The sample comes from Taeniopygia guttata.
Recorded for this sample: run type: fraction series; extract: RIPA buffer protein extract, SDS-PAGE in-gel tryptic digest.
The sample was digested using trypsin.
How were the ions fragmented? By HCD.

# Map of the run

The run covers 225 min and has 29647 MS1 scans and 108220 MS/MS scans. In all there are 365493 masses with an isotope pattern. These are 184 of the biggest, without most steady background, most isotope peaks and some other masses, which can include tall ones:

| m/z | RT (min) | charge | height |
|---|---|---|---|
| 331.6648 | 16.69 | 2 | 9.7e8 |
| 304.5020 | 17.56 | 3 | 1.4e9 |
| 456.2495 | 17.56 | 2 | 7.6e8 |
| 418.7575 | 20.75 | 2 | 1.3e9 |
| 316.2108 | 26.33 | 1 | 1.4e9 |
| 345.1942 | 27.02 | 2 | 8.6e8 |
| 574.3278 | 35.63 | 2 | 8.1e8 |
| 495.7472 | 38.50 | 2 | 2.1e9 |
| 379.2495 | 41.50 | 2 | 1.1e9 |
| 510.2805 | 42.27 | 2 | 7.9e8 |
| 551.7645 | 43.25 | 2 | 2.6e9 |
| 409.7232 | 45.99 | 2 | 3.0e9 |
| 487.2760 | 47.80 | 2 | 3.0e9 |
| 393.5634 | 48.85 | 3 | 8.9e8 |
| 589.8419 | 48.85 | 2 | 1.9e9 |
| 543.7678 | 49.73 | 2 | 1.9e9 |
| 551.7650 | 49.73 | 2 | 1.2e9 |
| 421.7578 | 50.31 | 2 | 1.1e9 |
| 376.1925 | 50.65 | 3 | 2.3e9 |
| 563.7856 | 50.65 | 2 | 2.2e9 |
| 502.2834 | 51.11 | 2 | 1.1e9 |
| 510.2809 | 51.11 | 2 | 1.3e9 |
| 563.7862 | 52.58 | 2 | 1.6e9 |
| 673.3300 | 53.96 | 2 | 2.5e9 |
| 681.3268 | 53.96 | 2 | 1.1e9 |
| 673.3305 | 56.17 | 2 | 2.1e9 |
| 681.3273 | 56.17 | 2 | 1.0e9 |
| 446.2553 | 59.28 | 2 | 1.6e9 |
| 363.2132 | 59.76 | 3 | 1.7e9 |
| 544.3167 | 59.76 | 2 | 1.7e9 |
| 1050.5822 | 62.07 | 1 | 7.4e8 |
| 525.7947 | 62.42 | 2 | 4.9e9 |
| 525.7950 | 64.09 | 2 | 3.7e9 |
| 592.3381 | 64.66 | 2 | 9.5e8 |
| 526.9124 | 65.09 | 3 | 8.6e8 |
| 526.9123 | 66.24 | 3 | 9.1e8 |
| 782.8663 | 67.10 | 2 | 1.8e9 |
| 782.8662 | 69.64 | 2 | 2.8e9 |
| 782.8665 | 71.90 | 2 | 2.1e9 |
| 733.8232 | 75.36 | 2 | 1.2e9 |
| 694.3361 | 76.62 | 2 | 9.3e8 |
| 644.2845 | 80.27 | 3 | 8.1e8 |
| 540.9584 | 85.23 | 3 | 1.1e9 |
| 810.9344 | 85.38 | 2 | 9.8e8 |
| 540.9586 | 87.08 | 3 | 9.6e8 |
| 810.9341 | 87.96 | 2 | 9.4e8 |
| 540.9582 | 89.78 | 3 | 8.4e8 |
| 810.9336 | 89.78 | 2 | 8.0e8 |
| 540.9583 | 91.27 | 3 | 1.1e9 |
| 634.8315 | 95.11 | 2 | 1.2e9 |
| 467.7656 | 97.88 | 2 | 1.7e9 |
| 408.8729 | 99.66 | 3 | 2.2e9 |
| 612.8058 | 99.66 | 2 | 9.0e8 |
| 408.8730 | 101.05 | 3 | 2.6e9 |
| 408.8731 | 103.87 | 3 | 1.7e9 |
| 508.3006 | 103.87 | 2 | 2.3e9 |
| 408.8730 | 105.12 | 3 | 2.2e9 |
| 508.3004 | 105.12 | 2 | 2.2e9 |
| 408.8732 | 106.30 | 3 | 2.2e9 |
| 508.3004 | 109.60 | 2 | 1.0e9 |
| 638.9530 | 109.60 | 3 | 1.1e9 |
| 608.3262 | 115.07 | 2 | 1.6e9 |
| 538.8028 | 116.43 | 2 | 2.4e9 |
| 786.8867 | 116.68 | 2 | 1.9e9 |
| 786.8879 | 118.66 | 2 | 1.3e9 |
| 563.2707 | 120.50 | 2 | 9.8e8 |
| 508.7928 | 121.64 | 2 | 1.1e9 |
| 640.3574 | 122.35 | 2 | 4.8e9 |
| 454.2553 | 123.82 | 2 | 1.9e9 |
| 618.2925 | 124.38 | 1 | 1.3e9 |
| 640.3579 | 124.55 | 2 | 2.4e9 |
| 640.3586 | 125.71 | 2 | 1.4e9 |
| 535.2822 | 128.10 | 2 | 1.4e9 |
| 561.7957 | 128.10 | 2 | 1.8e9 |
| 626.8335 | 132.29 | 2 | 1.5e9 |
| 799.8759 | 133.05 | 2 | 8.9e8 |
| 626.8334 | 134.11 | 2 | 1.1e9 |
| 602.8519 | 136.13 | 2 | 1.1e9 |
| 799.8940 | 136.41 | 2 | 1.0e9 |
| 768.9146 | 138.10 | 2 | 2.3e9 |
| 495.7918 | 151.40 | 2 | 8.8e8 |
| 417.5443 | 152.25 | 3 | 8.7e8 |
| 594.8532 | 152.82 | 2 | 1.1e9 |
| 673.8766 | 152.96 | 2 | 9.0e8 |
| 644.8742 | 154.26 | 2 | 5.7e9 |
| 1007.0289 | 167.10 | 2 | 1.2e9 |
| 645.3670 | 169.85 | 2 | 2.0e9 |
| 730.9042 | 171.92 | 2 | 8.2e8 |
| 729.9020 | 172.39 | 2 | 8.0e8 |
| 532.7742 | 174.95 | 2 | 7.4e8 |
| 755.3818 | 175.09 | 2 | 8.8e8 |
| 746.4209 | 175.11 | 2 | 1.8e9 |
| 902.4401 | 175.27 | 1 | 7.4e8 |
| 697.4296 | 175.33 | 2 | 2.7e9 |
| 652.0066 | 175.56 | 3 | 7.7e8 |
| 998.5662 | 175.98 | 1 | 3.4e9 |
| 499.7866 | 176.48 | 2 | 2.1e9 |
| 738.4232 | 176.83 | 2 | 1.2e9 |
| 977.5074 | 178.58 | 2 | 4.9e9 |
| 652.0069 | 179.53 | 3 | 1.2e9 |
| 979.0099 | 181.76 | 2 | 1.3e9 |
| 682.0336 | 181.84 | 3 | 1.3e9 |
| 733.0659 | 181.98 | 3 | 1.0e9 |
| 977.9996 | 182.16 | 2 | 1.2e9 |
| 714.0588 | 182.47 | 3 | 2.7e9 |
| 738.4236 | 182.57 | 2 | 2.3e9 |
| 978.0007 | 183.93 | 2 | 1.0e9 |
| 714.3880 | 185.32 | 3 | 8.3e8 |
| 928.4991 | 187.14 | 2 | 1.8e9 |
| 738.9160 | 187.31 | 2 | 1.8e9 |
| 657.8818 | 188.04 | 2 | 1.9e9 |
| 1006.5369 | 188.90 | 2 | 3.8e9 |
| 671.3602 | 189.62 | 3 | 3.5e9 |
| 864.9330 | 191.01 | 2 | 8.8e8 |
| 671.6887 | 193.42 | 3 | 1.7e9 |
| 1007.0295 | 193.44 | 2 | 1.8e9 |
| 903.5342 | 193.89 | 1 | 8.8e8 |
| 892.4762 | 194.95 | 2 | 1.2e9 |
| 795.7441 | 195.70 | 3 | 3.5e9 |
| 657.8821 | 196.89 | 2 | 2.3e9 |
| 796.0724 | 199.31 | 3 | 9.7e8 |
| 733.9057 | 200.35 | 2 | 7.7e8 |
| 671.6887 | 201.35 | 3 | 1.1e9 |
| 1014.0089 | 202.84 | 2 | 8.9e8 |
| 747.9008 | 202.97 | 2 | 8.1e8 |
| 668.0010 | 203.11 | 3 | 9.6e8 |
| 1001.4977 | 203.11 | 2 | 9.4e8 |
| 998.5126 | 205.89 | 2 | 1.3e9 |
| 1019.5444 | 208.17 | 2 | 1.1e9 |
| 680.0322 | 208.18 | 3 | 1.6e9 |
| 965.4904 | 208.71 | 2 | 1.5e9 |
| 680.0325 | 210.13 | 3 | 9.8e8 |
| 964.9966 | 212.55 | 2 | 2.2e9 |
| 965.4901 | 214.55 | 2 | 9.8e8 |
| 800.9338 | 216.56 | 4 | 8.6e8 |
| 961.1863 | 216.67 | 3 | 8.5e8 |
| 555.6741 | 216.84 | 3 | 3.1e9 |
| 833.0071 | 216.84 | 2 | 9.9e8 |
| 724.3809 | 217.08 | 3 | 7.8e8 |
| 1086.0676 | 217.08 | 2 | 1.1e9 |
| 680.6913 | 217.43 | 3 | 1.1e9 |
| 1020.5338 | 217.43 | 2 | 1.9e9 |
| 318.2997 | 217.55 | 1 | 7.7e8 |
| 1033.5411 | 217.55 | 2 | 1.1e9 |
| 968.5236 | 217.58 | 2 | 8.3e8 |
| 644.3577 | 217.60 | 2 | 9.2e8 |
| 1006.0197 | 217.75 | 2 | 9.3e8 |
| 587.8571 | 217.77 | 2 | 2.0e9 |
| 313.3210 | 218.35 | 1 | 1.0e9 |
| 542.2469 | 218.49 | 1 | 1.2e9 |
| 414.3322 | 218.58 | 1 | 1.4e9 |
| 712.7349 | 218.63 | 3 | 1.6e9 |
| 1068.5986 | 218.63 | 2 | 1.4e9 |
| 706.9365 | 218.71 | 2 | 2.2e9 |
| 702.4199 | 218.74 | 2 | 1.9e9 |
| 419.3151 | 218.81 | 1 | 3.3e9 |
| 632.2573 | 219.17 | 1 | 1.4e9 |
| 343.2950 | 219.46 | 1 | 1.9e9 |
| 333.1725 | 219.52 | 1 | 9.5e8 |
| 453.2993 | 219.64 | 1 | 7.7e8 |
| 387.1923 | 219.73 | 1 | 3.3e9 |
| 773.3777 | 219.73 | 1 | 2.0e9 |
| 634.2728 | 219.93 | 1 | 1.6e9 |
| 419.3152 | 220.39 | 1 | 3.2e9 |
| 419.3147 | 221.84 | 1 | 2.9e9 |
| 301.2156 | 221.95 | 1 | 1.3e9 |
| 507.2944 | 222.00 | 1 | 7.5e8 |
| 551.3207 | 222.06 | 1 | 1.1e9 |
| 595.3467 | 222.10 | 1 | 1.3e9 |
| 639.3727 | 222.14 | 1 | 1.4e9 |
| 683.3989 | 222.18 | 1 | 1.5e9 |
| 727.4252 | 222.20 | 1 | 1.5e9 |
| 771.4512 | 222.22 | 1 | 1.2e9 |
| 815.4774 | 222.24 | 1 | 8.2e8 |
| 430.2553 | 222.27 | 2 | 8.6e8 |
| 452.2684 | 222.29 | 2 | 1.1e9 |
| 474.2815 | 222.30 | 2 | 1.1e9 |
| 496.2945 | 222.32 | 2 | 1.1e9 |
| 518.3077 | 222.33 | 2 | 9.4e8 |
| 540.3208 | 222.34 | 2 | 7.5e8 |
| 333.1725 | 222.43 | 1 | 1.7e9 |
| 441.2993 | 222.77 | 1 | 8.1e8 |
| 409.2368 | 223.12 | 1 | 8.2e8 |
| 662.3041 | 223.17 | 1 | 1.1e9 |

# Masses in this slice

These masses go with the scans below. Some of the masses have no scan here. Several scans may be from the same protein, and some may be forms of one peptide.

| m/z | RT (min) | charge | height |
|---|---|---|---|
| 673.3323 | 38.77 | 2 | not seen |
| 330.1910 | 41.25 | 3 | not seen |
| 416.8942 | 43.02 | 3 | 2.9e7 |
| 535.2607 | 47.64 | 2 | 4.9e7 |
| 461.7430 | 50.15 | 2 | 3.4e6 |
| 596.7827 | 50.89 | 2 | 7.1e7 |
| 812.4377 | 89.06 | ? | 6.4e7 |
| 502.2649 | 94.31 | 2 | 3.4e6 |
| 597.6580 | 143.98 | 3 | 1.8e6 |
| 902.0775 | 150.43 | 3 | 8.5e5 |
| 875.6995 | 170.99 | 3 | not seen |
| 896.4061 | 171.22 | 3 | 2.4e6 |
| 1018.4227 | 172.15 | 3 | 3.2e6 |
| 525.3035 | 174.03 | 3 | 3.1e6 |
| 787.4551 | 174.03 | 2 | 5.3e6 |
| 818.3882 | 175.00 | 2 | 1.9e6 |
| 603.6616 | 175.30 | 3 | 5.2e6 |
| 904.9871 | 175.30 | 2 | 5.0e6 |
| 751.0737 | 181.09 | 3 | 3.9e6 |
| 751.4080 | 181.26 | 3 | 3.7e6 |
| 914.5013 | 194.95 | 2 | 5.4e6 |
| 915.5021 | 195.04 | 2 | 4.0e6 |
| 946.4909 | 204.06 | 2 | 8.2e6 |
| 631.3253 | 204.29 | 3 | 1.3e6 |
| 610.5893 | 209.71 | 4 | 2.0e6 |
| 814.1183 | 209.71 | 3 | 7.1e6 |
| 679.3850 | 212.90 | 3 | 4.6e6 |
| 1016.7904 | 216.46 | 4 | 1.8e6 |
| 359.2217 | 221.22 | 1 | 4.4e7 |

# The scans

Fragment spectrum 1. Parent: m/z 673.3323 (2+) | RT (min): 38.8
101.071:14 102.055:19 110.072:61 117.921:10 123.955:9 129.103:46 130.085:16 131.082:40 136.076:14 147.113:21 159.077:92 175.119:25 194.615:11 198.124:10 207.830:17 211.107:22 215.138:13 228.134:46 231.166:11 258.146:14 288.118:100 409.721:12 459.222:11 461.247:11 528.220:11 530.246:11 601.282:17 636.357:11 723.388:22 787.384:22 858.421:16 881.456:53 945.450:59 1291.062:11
Best candidate: SAEISASVAAHM[+15.9949]R - confident, 99%
Ions assigned:
  102.055 imm. E
  110.072 imm. H
  131.082 a2
  159.077 b2
  175.119 y1
  258.146 internal-ASV
  288.118 b3
  459.222 y3
  530.246 y4
  601.282 y5
  636.357 y6-CH4SO
  723.388 y7-CH4SO
  787.384 y7
  858.421 y8
  881.456 y9-CH4SO
  945.450 y9

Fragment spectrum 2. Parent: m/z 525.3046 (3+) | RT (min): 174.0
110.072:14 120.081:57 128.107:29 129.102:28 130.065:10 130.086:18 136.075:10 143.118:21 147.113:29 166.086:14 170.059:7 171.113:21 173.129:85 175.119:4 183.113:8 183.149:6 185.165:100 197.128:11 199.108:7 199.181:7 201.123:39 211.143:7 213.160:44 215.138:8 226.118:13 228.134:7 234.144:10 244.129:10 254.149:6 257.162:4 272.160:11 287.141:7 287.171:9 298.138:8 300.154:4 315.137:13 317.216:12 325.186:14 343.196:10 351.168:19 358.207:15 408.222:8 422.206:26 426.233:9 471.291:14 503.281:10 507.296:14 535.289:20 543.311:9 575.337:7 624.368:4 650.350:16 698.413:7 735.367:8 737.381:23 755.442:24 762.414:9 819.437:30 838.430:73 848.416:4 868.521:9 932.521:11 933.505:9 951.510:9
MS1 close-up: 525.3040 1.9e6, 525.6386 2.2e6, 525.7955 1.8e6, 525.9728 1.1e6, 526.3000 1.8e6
Best candidate: SLAATVVLGGGLLAGM[+15.9949]K - confident, 99%
Ions assigned:
  129.102 y1-H2O
  130.086 y1-NH3
  147.113 y1
  173.129 a2
  183.113 b2-H2O
  201.123 b2
  226.118 internal-AAT-H2O
  228.134 internal-LGG
  244.129 internal-AAT
  254.149 b3-H2O
  272.160 b3
  287.171 y3-CH4SO
  325.186 b4-H2O
  343.196 b4
  351.168 y3
  358.207 y4-CH4SO
  422.206 y4
  426.233 b5-H2O
  471.291 y5-CH4SO
  535.289 y5
  543.311 b6
  624.368 b7-H2O
  755.442 y9-CH4SO
  762.414 y8
  819.437 y9
  868.521 y10-CH4SO
  932.521 y10
Apparently also in the isolation window: VLTSFGEAVK/2 at m/z 525.79, with b2 213.160, y3 317.216, y5 503.281, y6 650.350, y7 737.381, y8 838.430, y9 951.510

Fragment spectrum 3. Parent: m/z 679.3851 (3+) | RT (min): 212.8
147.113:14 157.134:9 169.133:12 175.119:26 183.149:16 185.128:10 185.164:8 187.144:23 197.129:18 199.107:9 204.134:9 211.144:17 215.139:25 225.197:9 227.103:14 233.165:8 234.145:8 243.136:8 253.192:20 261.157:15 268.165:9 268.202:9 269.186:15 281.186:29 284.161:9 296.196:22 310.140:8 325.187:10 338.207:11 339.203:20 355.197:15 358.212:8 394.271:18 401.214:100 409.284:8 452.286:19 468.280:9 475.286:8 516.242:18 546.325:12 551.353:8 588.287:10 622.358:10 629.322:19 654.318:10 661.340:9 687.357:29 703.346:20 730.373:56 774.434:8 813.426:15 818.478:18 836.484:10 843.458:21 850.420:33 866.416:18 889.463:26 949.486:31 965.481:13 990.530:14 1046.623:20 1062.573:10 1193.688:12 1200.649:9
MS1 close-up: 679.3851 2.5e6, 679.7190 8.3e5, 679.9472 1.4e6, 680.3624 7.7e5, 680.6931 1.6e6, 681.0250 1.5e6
Best candidate: IPSLPNLTPLFITIDPER - confident, 99%
Ions assigned:
  175.119 y1
  183.149 a2
  211.144 b2
  325.187 internal-LPN
  358.212 internal-PLF
  401.214 y3
  516.242 y4
  622.358 b6
  629.322 y5
  730.373 y6
  818.478 b8-H2O
  836.484 b8
  843.458 y7
  990.530 y8
  1046.623 b10
  1193.688 b11
  1200.649 y10

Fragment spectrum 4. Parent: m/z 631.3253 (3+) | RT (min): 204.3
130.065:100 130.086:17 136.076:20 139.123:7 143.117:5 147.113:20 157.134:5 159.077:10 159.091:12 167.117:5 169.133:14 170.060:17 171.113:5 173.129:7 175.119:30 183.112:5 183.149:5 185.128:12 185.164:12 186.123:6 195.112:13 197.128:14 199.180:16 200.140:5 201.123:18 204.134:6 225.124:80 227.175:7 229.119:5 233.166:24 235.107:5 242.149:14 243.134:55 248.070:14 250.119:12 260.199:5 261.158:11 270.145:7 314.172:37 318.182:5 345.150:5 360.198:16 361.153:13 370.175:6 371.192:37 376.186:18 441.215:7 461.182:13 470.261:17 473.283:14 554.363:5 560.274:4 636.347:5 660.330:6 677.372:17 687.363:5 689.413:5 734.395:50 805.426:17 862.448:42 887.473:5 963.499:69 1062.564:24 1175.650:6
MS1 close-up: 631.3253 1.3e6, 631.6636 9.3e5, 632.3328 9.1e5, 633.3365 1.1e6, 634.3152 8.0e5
Best candidate: [+42.0106]-SLAGVSC[+57.0215]LVTGAGGFLGQR - confident, 99%
Ions assigned:
  143.117 internal-LG-CO
  157.134 internal-LA-CO
  159.077 internal-TG
  171.113 internal-LG
  173.129 internal-VT-CO
  175.119 y1
  183.112 internal-VT-H2O
  185.128 internal-LA
  201.123 internal-VT
  225.124 b2-H2O
  233.166 internal-FL-CO
  242.149 internal-LAG
  243.134 b2
  248.070 internal-SC[+57.0215]
  261.158 internal-FL
  314.172 b3
  318.182 internal-GFL
  360.198 y3
  361.153 internal-SC[+57.0215]L
  371.192 b4
  470.261 b5
  473.283 y4
  677.372 y6
  734.395 y7
  805.426 y8
  862.448 y9
  963.499 y10
  1062.564 y11
  1175.650 y12

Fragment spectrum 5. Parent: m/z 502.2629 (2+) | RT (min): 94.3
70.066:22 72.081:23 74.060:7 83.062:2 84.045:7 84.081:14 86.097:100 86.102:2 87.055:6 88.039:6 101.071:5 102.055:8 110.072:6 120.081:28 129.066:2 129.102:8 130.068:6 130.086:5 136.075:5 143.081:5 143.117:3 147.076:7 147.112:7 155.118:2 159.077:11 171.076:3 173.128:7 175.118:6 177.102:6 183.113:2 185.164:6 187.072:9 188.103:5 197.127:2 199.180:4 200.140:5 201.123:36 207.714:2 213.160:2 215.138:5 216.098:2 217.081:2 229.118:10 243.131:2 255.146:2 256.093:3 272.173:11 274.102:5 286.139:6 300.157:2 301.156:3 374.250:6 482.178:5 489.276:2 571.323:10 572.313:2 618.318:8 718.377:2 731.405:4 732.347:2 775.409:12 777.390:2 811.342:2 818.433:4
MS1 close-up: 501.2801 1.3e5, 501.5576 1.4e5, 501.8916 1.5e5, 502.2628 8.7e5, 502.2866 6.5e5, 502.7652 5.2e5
Best candidate: DLGFGIEPR - fairly confident, 95%
Ions assigned:
  70.066 imm. P
  84.045 imm. E-H2O
  86.097 imm. L/I
  88.039 a1
  102.055 imm. E
  120.081 imm. F
  175.118 y1
  201.123 a2
  229.118 b2
  255.146 y2-NH3
  272.173 y2
  286.139 b3
  300.157 internal-GIE
  571.323 y5
  718.377 y6
  732.347 b7
  775.409 y7

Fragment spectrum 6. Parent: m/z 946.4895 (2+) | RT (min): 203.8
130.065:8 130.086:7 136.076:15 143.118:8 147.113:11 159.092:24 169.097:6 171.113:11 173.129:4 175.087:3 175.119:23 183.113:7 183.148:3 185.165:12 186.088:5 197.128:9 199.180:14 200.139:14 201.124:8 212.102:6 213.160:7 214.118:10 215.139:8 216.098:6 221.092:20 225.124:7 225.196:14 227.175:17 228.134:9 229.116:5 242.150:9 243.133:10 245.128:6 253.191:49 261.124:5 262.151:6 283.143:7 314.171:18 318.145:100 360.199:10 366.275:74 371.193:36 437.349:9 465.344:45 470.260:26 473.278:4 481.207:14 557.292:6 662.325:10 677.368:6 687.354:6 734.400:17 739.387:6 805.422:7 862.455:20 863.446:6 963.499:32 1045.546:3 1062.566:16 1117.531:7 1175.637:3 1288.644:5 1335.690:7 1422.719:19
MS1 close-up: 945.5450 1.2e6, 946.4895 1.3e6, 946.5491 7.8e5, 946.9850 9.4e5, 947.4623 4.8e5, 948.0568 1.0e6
The same neutral mass as scan 4, at another charge and at about the same time. Recurring here: that scan's y4, y6, y7, y8, y9, y10, y11 and y12.
Best candidate: [+42.0106]-SLAGVSC[+57.0215]LVTGAGGFLGQR - confident, 99%
Ions assigned:
  175.119 y1
  186.088 internal-GAG
  215.139 a2
  225.124 b2-H2O
  228.134 internal-AGV
  242.150 internal-LAG
  243.133 b2
  314.171 b3
  360.199 y3
  371.193 b4
  470.260 b5
  473.278 y4
  557.292 b6
  677.368 y6
  734.400 y7
  805.422 y8
  862.455 y9
  963.499 y10
  1045.546 y11-NH3
  1062.566 y11
  1175.637 y12
  1335.690 y13
  1422.719 y14

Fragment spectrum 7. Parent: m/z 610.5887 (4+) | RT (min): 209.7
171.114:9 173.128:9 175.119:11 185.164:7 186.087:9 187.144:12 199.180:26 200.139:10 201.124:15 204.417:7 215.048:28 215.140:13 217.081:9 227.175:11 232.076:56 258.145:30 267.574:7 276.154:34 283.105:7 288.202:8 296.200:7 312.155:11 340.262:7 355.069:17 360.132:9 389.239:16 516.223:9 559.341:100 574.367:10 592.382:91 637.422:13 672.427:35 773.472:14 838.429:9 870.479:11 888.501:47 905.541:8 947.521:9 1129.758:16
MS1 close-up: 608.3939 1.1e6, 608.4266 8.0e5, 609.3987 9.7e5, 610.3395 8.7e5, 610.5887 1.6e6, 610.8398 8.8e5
Best candidate: AC[+57.0215]QGVSLVIHTASLIDTLGLIEK as its M+1 isotope - fairly confident, 90%
Ions assigned:
  171.114 internal-LG
  173.128 internal-SL-CO
  186.087 internal-QG
  187.144 internal-TL-CO
  199.180 internal-LI-CO
  201.124 internal-SL
  215.140 internal-TL
  217.081 internal-DT
  227.175 internal-LI
  232.076 b2
  258.145 y2-H2O
  276.154 y2
  360.132 b3
  389.239 y3
  516.223 b5
  559.341 y5
  672.427 y6
  773.472 y7
  888.501 y8

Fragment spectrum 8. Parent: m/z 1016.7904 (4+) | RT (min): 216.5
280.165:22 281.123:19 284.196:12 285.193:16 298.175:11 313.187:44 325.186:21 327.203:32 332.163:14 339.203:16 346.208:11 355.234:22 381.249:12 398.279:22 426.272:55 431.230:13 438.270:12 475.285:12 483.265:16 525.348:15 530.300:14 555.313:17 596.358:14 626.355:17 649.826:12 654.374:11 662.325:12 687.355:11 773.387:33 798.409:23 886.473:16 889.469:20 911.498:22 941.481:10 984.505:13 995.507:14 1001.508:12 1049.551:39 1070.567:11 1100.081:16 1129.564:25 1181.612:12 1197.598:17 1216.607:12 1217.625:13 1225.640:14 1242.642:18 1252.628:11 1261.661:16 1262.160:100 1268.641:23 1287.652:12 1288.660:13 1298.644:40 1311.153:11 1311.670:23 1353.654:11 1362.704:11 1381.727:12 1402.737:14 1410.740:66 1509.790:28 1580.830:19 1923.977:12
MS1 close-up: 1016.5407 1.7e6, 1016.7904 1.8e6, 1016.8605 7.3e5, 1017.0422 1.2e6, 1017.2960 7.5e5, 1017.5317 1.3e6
Best candidate: M[+15.9949]IAVVNEIDQIPSLPNLTPLFITIDPERDNQEAIAR as its M+2 isotope - fairly confident, 90%
Ions assigned:
  280.165 y5++
  284.196 internal-IAV
  298.175 internal-IPS
  313.187 internal-VVN
  325.186 internal-LPN
  332.163 b3
  339.203 internal-QIP
  431.230 b4
  438.270 internal-LPNL
  530.300 b5
  649.826 y11++
  773.387 b7
  886.473 b8
  1001.508 b9
  1049.551 y18++
  1100.081 y19++
  1129.564 b10
  1242.642 b11
  1262.160 y22++
  1298.644 y11
  1410.740 y25++

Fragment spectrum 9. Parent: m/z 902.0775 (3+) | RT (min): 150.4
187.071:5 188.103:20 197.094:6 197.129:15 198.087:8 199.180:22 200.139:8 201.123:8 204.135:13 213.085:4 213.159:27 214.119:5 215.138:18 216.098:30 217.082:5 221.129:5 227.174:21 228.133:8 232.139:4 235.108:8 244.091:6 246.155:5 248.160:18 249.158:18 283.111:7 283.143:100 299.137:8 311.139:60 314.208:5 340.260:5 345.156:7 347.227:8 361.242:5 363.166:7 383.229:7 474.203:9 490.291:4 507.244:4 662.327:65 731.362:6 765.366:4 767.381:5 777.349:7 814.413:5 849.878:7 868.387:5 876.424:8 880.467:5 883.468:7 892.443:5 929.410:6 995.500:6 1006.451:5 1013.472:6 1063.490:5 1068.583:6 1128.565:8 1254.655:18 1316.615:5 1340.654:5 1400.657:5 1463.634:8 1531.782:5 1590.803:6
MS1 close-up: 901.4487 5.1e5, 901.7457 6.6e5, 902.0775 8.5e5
Best candidate: FYYISDDTPHM[+15.9949]SYADLNYELTK as its M+2 isotope - fairly confident, 85% or something else - doubtful, 15%
Ions assigned:
  248.160 y2
  283.143 a2
  311.139 b2
  361.242 y3
  474.203 b3
  490.291 y4
  507.244 internal-YELT
  767.381 y6
  880.467 y7
  995.500 y8
  1006.451 y17-NH3++
  1316.615 y11

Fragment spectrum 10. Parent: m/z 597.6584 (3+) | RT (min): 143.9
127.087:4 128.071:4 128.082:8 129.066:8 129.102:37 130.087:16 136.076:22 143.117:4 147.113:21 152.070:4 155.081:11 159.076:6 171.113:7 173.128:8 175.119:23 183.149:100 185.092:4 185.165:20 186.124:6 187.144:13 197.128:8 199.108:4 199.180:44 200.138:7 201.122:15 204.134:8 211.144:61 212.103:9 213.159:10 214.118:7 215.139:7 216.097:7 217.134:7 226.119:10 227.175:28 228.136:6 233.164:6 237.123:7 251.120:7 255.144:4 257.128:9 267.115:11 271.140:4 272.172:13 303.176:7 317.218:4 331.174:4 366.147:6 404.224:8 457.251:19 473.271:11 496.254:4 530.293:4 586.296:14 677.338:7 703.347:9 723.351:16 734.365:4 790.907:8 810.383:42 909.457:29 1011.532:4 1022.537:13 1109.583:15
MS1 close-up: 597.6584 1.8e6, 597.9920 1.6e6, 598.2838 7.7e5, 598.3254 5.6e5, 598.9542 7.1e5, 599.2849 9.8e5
Best candidate: PLLGGPFSLVSHEGQPR - confident, 99%
Ions assigned:
  127.087 internal-GP-CO
  143.117 internal-LG-CO
  155.081 internal-GP
  171.113 internal-LG
  173.128 internal-SL-CO
  175.119 y1
  183.149 a2
  185.165 internal-LV-CO
  199.180 internal-LL-CO
  201.122 internal-SL
  211.144 b2
  212.103 internal-GGP
  213.159 internal-LV
  226.119 internal-QP
  227.175 internal-LL
  228.136 internal-LGG
  255.144 y2-NH3
  272.172 y2
  457.251 y4
  586.296 y5
  677.338 y12++
  723.351 y6
  734.365 y14++
  790.907 y15++
  810.383 y7
  909.457 y8
  1022.537 y9
  1109.583 y10

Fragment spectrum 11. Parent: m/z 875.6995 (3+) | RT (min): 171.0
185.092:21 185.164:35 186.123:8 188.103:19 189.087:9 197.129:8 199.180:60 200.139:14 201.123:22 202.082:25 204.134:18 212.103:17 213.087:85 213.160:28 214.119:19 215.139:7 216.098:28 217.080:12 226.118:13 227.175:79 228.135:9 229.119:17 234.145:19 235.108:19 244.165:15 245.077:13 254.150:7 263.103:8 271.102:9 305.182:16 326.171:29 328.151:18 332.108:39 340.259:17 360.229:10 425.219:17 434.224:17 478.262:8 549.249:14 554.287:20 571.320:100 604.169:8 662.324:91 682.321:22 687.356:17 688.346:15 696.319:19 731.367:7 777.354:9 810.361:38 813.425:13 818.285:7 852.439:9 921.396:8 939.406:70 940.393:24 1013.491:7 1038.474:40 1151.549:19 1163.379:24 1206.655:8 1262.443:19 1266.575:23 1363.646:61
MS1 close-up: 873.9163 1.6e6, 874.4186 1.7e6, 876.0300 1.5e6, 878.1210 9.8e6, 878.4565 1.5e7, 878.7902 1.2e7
Best candidate: SEDIDEEDDDVPDLVENFDEASK - confident, 99%
Ions assigned:
  189.087 a2
  217.080 b2
  234.145 y2
  305.182 y3
  326.171 internal-PDL
  332.108 b3
  434.224 y4
  549.249 y5
  682.321 y12++
  696.319 y6
  810.361 y7
  921.396 y8-H2O
  939.406 y8
  1038.474 y9
  1151.549 y10
  1163.379 b10
  1262.443 b11
  1266.575 y11
  1363.646 y12

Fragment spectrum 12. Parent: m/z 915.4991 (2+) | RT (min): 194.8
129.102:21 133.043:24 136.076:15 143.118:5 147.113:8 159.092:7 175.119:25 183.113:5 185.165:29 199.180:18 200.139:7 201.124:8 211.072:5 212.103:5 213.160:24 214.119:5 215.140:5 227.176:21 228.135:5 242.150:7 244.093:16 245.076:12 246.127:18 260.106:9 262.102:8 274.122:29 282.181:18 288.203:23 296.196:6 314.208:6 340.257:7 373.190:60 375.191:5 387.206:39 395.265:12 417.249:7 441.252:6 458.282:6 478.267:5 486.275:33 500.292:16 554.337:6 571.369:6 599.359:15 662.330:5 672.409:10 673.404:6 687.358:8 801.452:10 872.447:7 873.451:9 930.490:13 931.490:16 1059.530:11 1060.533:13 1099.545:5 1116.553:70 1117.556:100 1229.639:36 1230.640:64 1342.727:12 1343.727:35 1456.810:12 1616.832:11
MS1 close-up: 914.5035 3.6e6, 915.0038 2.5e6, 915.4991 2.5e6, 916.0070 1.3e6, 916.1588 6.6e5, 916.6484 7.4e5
Best candidate: IVC[+57.0215]LLLGEEEALAEIR as its M+2 isotope - confident, 99%
Ions assigned:
  133.043 imm. C(cam)
  175.119 y1
  185.165 a2
  213.160 b2
  288.203 y2
  340.257 internal-LLL
  373.190 b3
  387.206 internal-C[+57.0215]LL
  417.249 y3
  458.282 a4
  486.275 b4
  500.292 internal-C[+57.0215]LLL
  599.359 b5
  672.409 y6
  801.452 y7
  930.490 y8
  931.490 y8 isotope
  1059.530 y9
  1060.533 y9 isotope
  1116.553 y10
  1117.556 y10 isotope
  1229.639 y11
  1230.640 y11 isotope
  1342.727 y12
  1343.727 y12 isotope

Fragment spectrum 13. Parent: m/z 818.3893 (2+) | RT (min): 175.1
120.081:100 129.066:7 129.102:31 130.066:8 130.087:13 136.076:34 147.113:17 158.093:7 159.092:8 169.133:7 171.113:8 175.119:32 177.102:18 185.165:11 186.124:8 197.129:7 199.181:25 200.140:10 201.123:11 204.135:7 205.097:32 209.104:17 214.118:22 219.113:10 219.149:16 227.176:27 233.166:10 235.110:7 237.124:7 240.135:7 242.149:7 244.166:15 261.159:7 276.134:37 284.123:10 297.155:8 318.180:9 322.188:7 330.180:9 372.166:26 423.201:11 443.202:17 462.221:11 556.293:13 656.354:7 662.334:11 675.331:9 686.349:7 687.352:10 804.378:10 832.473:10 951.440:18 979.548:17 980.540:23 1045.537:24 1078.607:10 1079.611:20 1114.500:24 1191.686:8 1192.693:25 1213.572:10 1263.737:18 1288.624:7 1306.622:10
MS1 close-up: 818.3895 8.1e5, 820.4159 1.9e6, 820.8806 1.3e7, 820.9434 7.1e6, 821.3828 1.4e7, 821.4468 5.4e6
Best candidate: GFAFVYFENVEDAK - confident, 99%
Ions assigned:
  120.081 imm. F
  129.102 y1-H2O
  130.087 y1-NH3
  136.076 imm. Y
  147.113 y1
  177.102 a2
  200.140 y2-H2O
  201.123 y2-NH3
  205.097 b2
  276.134 b3
  318.180 internal-AFV
  423.201 b4
  462.221 y4
  675.331 y6
  804.378 y7
  951.440 y8
  1114.500 y9
  1213.572 y10

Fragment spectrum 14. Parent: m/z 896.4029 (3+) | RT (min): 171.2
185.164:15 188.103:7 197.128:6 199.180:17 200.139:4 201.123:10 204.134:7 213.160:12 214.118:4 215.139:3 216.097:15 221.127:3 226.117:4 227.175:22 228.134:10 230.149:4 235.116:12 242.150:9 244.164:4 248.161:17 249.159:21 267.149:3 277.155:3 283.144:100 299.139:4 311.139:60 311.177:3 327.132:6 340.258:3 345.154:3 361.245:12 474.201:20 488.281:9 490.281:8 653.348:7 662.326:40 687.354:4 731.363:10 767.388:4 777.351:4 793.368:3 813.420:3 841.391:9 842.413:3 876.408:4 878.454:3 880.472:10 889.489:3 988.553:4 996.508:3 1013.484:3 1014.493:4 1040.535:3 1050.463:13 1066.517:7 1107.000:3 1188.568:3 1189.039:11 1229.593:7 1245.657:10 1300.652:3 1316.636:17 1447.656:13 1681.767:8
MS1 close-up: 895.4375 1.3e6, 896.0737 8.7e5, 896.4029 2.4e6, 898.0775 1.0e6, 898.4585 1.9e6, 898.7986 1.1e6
Best candidate: FYYISDDTPHMSYADLNYELTK as its M+1 isotope - confident, 99%
Ions assigned:
  197.128 internal-LT-H2O
  200.139 internal-LN-CO
  201.123 internal-IS
  215.139 internal-LT
  228.134 internal-LN
  230.149 y2-H2O
  235.116 internal-PH
  248.161 y2
  249.159 internal-YI-CO
  277.155 internal-YI
  283.144 a2
  299.139 internal-YY-CO
  311.139 b2
  327.132 internal-YY
  361.245 y3
  474.201 b3
  490.281 y4
  653.348 y5
  767.388 y6
  841.391 y14++
  880.472 y7
  1050.463 y18++
  1066.517 y9
  1107.000 y19++
  1229.593 y10
  1316.636 y11
  1447.656 y12
  1681.767 y14

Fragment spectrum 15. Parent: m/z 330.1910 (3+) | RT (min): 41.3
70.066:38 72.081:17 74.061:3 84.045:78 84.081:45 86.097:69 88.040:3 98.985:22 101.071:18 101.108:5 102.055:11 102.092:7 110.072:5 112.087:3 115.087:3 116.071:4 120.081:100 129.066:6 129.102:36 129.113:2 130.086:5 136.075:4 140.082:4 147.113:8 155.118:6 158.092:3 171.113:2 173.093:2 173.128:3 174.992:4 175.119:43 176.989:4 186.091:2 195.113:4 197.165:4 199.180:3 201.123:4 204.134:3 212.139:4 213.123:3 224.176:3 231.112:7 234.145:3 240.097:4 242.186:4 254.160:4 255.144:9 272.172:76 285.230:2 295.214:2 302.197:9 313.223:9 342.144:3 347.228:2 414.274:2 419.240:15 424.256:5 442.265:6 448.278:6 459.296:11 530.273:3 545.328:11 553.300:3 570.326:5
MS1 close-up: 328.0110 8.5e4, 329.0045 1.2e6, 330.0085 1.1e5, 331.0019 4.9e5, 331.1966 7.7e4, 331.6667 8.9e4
Best candidate: KLAEQFPR - confident, 99%
Ions assigned:
  70.066 imm. P
  84.045 imm. E-H2O
  84.081 imm. K-NH3
  86.097 imm. L/I
  101.071 imm. Q
  101.108 a1
  102.055 imm. E
  112.087 imm. R-NH3
  120.081 imm. F
  129.113 imm. R
  158.092 y1-NH3
  175.119 y1
  213.123 b4-NH3++
  224.176 b2-H2O
  242.186 b2
  254.160 y2-H2O
  255.144 y2-NH3
  272.172 y2
  285.230 a3
  295.214 b3-H2O
  313.223 b3
  414.274 a4
  419.240 y3
  424.256 b4-H2O
  442.265 b4
  530.273 y4-NH3
  553.300 b5-NH3
  570.326 b5

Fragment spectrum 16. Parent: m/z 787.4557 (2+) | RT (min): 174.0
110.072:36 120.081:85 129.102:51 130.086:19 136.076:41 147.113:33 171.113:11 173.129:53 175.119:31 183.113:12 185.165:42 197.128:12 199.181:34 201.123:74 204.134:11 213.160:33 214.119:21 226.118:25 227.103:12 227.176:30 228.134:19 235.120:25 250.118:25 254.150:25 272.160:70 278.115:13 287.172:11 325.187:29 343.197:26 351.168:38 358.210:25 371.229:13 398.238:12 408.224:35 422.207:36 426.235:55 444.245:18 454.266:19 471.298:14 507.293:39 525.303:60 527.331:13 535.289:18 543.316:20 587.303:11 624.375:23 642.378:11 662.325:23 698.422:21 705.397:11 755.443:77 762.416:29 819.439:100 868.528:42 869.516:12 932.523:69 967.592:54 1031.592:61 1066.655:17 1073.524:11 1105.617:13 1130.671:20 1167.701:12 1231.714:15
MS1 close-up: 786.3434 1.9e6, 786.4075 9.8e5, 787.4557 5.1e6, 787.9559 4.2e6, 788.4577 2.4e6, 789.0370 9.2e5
The same neutral mass as scan 2, in a different charge state and at about the same time. The peaks in common include that scan's b6, y1, y3, y4, y5, y8, y9 and y10.
Best candidate: SLAATVVLGGGLLAGM[+15.9949]K - confident, 99%
Ions assigned:
  129.102 y1-H2O
  130.086 y1-NH3
  147.113 y1
  171.113 internal-LG
  173.129 a2
  183.113 b2-H2O
  185.165 internal-VL-CO
  199.181 internal-LL-CO
  201.123 b2
  213.160 internal-VL
  227.176 internal-LL
  228.134 internal-LGG
  254.150 b3-H2O
  272.160 b3
  287.172 y3-CH4SO
  325.187 b4-H2O
  343.197 b4
  351.168 y3
  358.210 y4-CH4SO
  371.229 internal-ATVV
  422.207 y4
  426.235 b5-H2O
  444.245 b5
  525.303 b6-H2O
  535.289 y5
  543.316 b6
  624.375 b7-H2O
  642.378 b7
  698.422 y8-CH4SO
  705.397 y7
  755.443 y9-CH4SO
  762.416 y8
  819.439 y9
  868.528 y10-CH4SO
  869.516 b10
  932.523 y10
  967.592 y11-CH4SO
  1031.592 y11
  1066.655 y12-CH4SO
  1231.714 y13

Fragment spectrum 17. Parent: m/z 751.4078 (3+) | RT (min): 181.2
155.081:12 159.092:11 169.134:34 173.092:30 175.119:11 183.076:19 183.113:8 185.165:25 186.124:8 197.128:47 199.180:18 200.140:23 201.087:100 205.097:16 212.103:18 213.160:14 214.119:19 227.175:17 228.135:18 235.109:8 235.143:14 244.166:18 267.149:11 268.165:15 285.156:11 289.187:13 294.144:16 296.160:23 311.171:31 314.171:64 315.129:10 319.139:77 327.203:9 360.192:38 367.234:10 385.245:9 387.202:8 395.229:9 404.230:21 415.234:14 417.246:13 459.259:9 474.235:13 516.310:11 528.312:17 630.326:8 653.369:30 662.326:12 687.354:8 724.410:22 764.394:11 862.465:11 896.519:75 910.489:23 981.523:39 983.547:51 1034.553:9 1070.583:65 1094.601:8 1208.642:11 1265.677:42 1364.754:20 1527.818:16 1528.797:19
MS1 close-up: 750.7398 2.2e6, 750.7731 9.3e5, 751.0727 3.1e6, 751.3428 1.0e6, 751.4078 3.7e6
Best candidate: EALVNPVYVGNIAWAHVQAAK as its M+2 isotope - fairly confident, 95%
Ions assigned:
  159.092 imm. W
  173.092 a2
  183.076 b2-H2O
  200.140 y2-H2O
  201.087 b2
  285.156 internal-GNI
  289.187 y3
  296.160 b3-H2O
  311.171 internal-VNP
  314.171 b3
  327.203 internal-LVN
  360.192 internal-PVY
  395.229 b4-H2O
  417.246 y4
  459.259 internal-PVYV
  474.235 internal-NPVY
  516.310 y5
  630.326 internal-PVYVGN
  653.369 y6
  724.410 y7
  862.465 y16++
  910.489 y8
  981.523 y9
  1094.601 y10
  1208.642 y11
  1265.677 y12
  1364.754 y13
  1527.818 y14

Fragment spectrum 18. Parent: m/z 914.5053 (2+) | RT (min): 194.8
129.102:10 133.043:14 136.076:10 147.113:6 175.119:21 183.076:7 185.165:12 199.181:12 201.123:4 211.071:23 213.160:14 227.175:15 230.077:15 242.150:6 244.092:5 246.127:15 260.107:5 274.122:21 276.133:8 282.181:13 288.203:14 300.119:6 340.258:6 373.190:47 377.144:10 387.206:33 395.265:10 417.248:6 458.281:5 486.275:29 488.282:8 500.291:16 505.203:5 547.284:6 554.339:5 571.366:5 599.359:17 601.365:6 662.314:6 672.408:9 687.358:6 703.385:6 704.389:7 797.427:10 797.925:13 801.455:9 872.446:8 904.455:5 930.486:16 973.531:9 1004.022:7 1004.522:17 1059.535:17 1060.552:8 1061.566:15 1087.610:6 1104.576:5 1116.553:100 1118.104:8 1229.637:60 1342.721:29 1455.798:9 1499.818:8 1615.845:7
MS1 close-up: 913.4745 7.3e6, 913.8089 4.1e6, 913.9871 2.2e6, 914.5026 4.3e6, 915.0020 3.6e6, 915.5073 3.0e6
Best candidate: IVC[+57.0215]LLLGEEEALAEIR - fairly confident, 90%
Ions assigned:
  133.043 imm. C(cam)
  175.119 y1
  185.165 a2
  199.181 internal-LL-CO
  213.160 b2
  227.175 internal-LL
  246.127 internal-C[+57.0215]L-CO
  260.107 internal-VC[+57.0215]
  274.122 internal-C[+57.0215]L
  288.203 y2
  340.258 internal-LLL
  373.190 b3
  387.206 internal-C[+57.0215]LL
  417.248 y3
  458.281 a4
  486.275 b4
  488.282 y4
  500.291 internal-C[+57.0215]LLL
  571.366 a5
  599.359 b5
  601.365 y5
  672.408 y6
  801.455 y7
  930.486 y8
  1059.535 y9
  1116.553 y10
  1229.637 y11
  1342.721 y12
  1455.798 y13
  1615.845 y14

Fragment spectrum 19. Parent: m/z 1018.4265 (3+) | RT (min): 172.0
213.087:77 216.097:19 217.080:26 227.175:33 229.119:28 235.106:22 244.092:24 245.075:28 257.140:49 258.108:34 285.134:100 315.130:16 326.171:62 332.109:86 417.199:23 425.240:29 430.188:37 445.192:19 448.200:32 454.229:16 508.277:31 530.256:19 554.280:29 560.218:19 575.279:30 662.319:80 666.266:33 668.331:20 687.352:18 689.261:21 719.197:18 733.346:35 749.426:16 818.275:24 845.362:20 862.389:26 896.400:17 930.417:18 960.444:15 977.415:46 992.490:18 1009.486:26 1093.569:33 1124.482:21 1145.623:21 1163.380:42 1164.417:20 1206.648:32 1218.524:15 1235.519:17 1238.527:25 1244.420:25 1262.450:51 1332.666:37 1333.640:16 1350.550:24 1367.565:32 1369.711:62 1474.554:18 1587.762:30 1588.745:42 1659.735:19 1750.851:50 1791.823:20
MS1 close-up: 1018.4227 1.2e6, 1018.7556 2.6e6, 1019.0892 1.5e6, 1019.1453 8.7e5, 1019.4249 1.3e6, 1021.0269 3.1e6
Against scan 11, this peptide measures about 428.18 Da heavier. The peaks in common include that scan's b2, b3, b10 and b11. Moved by the same mass: that scan's y3 to 733.346 (y7 here), y4 to 862.389 (y8 here), y5 to 977.415 (y9 here), y6 to 1124.482 (y10 here), y7 to 1238.527 (y11 here).
Best candidate: SEDIDEEDDDVPDLVENFDEASKNEAN - confident, 98%
Ions assigned:
  217.080 b2
  315.130 y3-H2O
  326.171 internal-PDL
  332.109 b3
  417.199 a4
  425.240 internal-VPDL
  445.192 b4
  554.280 internal-PDLVE
  560.218 b5
  575.279 y5
  689.261 b6
  733.346 y7
  845.362 y8-NH3
  862.389 y8
  896.400 y16++
  977.415 y9
  1124.482 y10
  1163.380 b10
  1238.527 y11
  1262.450 b11
  1350.550 y12-NH3
  1367.565 y12

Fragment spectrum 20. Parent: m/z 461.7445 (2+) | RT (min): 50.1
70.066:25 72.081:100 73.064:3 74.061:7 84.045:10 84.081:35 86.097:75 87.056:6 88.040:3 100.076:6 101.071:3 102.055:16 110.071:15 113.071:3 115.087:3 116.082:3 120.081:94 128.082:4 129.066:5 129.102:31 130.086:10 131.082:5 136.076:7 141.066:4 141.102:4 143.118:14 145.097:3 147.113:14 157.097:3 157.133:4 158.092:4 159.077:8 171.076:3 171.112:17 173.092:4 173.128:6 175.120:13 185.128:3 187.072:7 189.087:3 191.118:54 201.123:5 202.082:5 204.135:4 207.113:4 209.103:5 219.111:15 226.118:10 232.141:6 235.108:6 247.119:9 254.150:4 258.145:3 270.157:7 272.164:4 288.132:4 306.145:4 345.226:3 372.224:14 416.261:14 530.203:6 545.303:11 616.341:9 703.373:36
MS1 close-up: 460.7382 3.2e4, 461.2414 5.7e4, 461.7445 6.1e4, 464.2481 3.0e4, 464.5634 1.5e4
Best candidate: AFSAEALGR as its M+1 isotope - confident, 99%
Ions assigned:
  84.045 imm. E-H2O
  86.097 imm. L/I
  102.055 imm. E
  120.081 imm. F
  131.082 internal-SA-CO
  141.066 internal-SA-H2O
  143.118 internal-LG-CO
  157.133 internal-AL-CO
  158.092 y1-NH3
  159.077 internal-SA
  171.112 internal-LG
  175.120 y1
  185.128 internal-AL
  191.118 a2
  207.113 internal-FS-CO
  219.111 b2
  232.141 y2
  235.108 internal-FS
  288.132 b3-H2O
  306.145 b3
  345.226 y3
  416.261 y4
  545.303 y5
  616.341 y6
  703.373 y7

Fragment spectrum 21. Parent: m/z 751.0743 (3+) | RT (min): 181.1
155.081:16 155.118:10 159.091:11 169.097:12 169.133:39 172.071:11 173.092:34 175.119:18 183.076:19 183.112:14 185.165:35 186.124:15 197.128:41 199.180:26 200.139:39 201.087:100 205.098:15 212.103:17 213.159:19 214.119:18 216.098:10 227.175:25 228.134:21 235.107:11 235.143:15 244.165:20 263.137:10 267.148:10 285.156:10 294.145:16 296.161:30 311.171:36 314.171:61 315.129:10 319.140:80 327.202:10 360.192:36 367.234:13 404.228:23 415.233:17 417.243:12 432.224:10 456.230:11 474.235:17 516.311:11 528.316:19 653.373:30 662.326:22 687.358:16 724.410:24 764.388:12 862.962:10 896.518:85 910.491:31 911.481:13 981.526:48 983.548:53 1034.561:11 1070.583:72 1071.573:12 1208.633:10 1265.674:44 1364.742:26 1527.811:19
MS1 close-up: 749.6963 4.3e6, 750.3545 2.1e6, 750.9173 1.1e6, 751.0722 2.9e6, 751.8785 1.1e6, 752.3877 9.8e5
Best candidate: EALVNPVYVGNIAWAHVQAAK as its M+1 isotope - confident, 98%
Ions assigned:
  159.091 imm. W
  173.092 a2
  183.076 b2-H2O
  200.139 y2-H2O
  201.087 b2
  285.156 internal-GNI
  296.161 b3-H2O
  311.171 internal-VNP
  314.171 b3
  327.202 internal-LVN
  360.192 internal-PVY
  417.243 y4
  474.235 internal-NPVY
  516.311 y5
  653.373 y6
  724.410 y7
  910.491 y8
  981.526 y9
  1265.674 y12
  1364.742 y13
  1527.811 y14

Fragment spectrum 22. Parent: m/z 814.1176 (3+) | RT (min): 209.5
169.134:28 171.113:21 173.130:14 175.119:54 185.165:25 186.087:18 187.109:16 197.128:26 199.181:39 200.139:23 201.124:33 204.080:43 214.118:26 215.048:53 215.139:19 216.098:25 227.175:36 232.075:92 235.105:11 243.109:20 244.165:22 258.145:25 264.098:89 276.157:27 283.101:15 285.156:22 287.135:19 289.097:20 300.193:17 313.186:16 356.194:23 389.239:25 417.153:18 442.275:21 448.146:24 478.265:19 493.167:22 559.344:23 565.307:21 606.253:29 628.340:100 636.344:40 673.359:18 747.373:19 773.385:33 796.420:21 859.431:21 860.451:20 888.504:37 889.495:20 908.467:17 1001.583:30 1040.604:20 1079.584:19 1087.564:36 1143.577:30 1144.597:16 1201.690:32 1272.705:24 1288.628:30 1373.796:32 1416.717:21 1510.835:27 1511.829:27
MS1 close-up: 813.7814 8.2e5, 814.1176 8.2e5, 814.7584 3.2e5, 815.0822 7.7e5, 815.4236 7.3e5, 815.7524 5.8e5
Best candidate: AC[+57.0215]QGVSLVIHTASLIDTLGLIEK as its M+2 isotope - fairly confident, 90%
Ions assigned:
  204.080 a2
  232.075 b2
  258.145 y2-H2O
  276.157 y2
  285.156 internal-QGV
  300.193 internal-VSL
  389.239 y3
  417.153 b4
  559.344 y5
  888.504 y8
  1001.583 y9
  1201.690 y11
  1373.796 y13
  1510.835 y14
  1511.829 y14 isotope

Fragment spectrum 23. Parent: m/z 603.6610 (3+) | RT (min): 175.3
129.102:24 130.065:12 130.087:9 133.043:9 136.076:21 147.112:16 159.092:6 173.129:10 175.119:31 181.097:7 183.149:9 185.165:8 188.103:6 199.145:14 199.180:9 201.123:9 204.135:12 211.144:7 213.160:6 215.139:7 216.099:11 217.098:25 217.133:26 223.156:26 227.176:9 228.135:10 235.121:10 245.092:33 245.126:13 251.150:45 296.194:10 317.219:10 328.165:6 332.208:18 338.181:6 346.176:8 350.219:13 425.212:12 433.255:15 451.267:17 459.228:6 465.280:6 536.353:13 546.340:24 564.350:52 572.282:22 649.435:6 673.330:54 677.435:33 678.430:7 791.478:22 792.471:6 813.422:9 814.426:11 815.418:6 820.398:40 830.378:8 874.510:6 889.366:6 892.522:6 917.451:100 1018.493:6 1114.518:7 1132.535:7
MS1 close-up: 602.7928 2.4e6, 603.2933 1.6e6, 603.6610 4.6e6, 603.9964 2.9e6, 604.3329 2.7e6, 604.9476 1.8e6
Best candidate: HLVTLLNTPFTFSYR - confident, 99%
Ions assigned:
  136.076 imm. Y
  173.129 internal-VT-CO
  175.119 y1
  185.165 internal-LV-CO
  188.103 internal-NT-CO
  199.180 internal-LL-CO
  201.123 internal-VT
  213.160 internal-LV
  215.139 internal-TL
  216.099 internal-NT
  217.133 b4-H2O++
  223.156 a2
  227.176 internal-LL
  228.135 internal-LN
  245.126 internal-PF
  251.150 b2
  328.165 y5-H2O++
  332.208 b3-H2O
  338.181 y2
  346.176 internal-TPF
  350.219 b3
  425.212 y3
  433.255 b4-H2O
  451.267 b4
  459.228 y7++
  536.353 a5
  546.340 b5-H2O
  564.350 b5
  572.282 y4
  649.435 a6
  673.330 y5
  677.435 b6
  791.478 b7
  820.398 y6
  874.510 b8-H2O
  892.522 b8
  917.451 y7
  1018.493 y8
  1114.518 y9-H2O
  1132.535 y9

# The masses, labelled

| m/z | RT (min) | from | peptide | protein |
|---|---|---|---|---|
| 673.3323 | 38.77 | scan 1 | SAEISASVAAHM[+15.9949]R | Synthesis of cytochrome C oxidase 1 (H0Z637) |
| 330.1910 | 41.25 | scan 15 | KLAEQFPR | Transcription factor BTF3 (B5FX99) |
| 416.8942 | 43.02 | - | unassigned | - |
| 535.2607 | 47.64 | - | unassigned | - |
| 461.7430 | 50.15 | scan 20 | AFSAEALGR as its M+1 isotope | HAO2 |
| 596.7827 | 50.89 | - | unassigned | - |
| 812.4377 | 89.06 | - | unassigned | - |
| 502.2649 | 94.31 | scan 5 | DLGFGIEPR | HAO2 |
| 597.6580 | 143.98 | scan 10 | PLLGGPFSLVSHEGQPR | Synthesis of cytochrome C oxidase 1 (H0Z637) |
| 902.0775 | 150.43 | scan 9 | FYYISDDTPHM[+15.9949]SYADLNYELTK as its M+2 isotope | HAO2 |
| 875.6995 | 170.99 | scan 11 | SEDIDEEDDDVPDLVENFDEASK | Transcription factor BTF3 (B5FX99) |
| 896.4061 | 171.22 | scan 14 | FYYISDDTPHMSYADLNYELTK as its M+1 isotope | HAO2 |
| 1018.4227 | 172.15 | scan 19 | SEDIDEEDDDVPDLVENFDEASKNEAN | Transcription factor BTF3 (B5FX99) |
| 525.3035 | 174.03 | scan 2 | SLAATVVLGGGLLAGM[+15.9949]K | Synthesis of cytochrome C oxidase 1 (H0Z637) |
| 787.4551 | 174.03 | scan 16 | SLAATVVLGGGLLAGM[+15.9949]K | Synthesis of cytochrome C oxidase 1 (H0Z637) |
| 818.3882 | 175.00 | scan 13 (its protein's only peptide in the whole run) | GFAFVYFENVEDAK | TRA2B (rests on one peptide) |
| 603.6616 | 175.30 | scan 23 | HLVTLLNTPFTFSYR | HAO2 |
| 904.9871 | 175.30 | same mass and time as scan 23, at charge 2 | HLVTLLNTPFTFSYR | HAO2 |
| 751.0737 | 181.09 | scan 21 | EALVNPVYVGNIAWAHVQAAK as its M+1 isotope | HAO2 |
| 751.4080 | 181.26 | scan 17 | EALVNPVYVGNIAWAHVQAAK as its M+2 isotope | HAO2 |
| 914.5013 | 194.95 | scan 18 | IVC[+57.0215]LLLGEEEALAEIR | HAO2 |
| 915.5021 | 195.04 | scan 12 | IVC[+57.0215]LLLGEEEALAEIR as its M+2 isotope | HAO2 |
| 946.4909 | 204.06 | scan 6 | [+42.0106]-SLAGVSC[+57.0215]LVTGAGGFLGQR | HAO2 |
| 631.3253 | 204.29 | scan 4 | [+42.0106]-SLAGVSC[+57.0215]LVTGAGGFLGQR | HAO2 |
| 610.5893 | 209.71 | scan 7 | AC[+57.0215]QGVSLVIHTASLIDTLGLIEK as its M+1 isotope | HAO2 |
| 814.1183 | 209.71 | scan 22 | AC[+57.0215]QGVSLVIHTASLIDTLGLIEK as its M+2 isotope | HAO2 |
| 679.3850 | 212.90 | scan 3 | IPSLPNLTPLFITIDPER | Synthesis of cytochrome C oxidase 1 (H0Z637) |
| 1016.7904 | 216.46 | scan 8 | M[+15.9949]IAVVNEIDQIPSLPNLTPLFITIDPERDNQEAIAR as its M+2 isotope | Synthesis of cytochrome C oxidase 1 (H0Z637) |
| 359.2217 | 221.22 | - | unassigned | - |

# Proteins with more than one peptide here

- Scans 1, 2, 3, 8, 10 and 16: 5 peptides of Synthesis of cytochrome C oxidase 1 (LOC100229366, H0Z637). These scans cover residues 303-319, 340-356, 386-421 and 489-501 of its 505 residues.
- Scans 4, 5, 6, 7, 9, 12, 14, 17, 18, 20, 21, 22 and 23: 8 peptides of (S)-2-hydroxy-acid oxidase (HAO2, A0A674GWD7). These scans cover residues 359-393, 398-406, 432-454, 579-599, 614-644 and 679-693 of its 718 residues.
- Scans 11, 15 and 19: 3 peptides of Transcription factor BTF3 (B5FX99). These scans cover residues 115-122 and 132-158 of its 158 residues.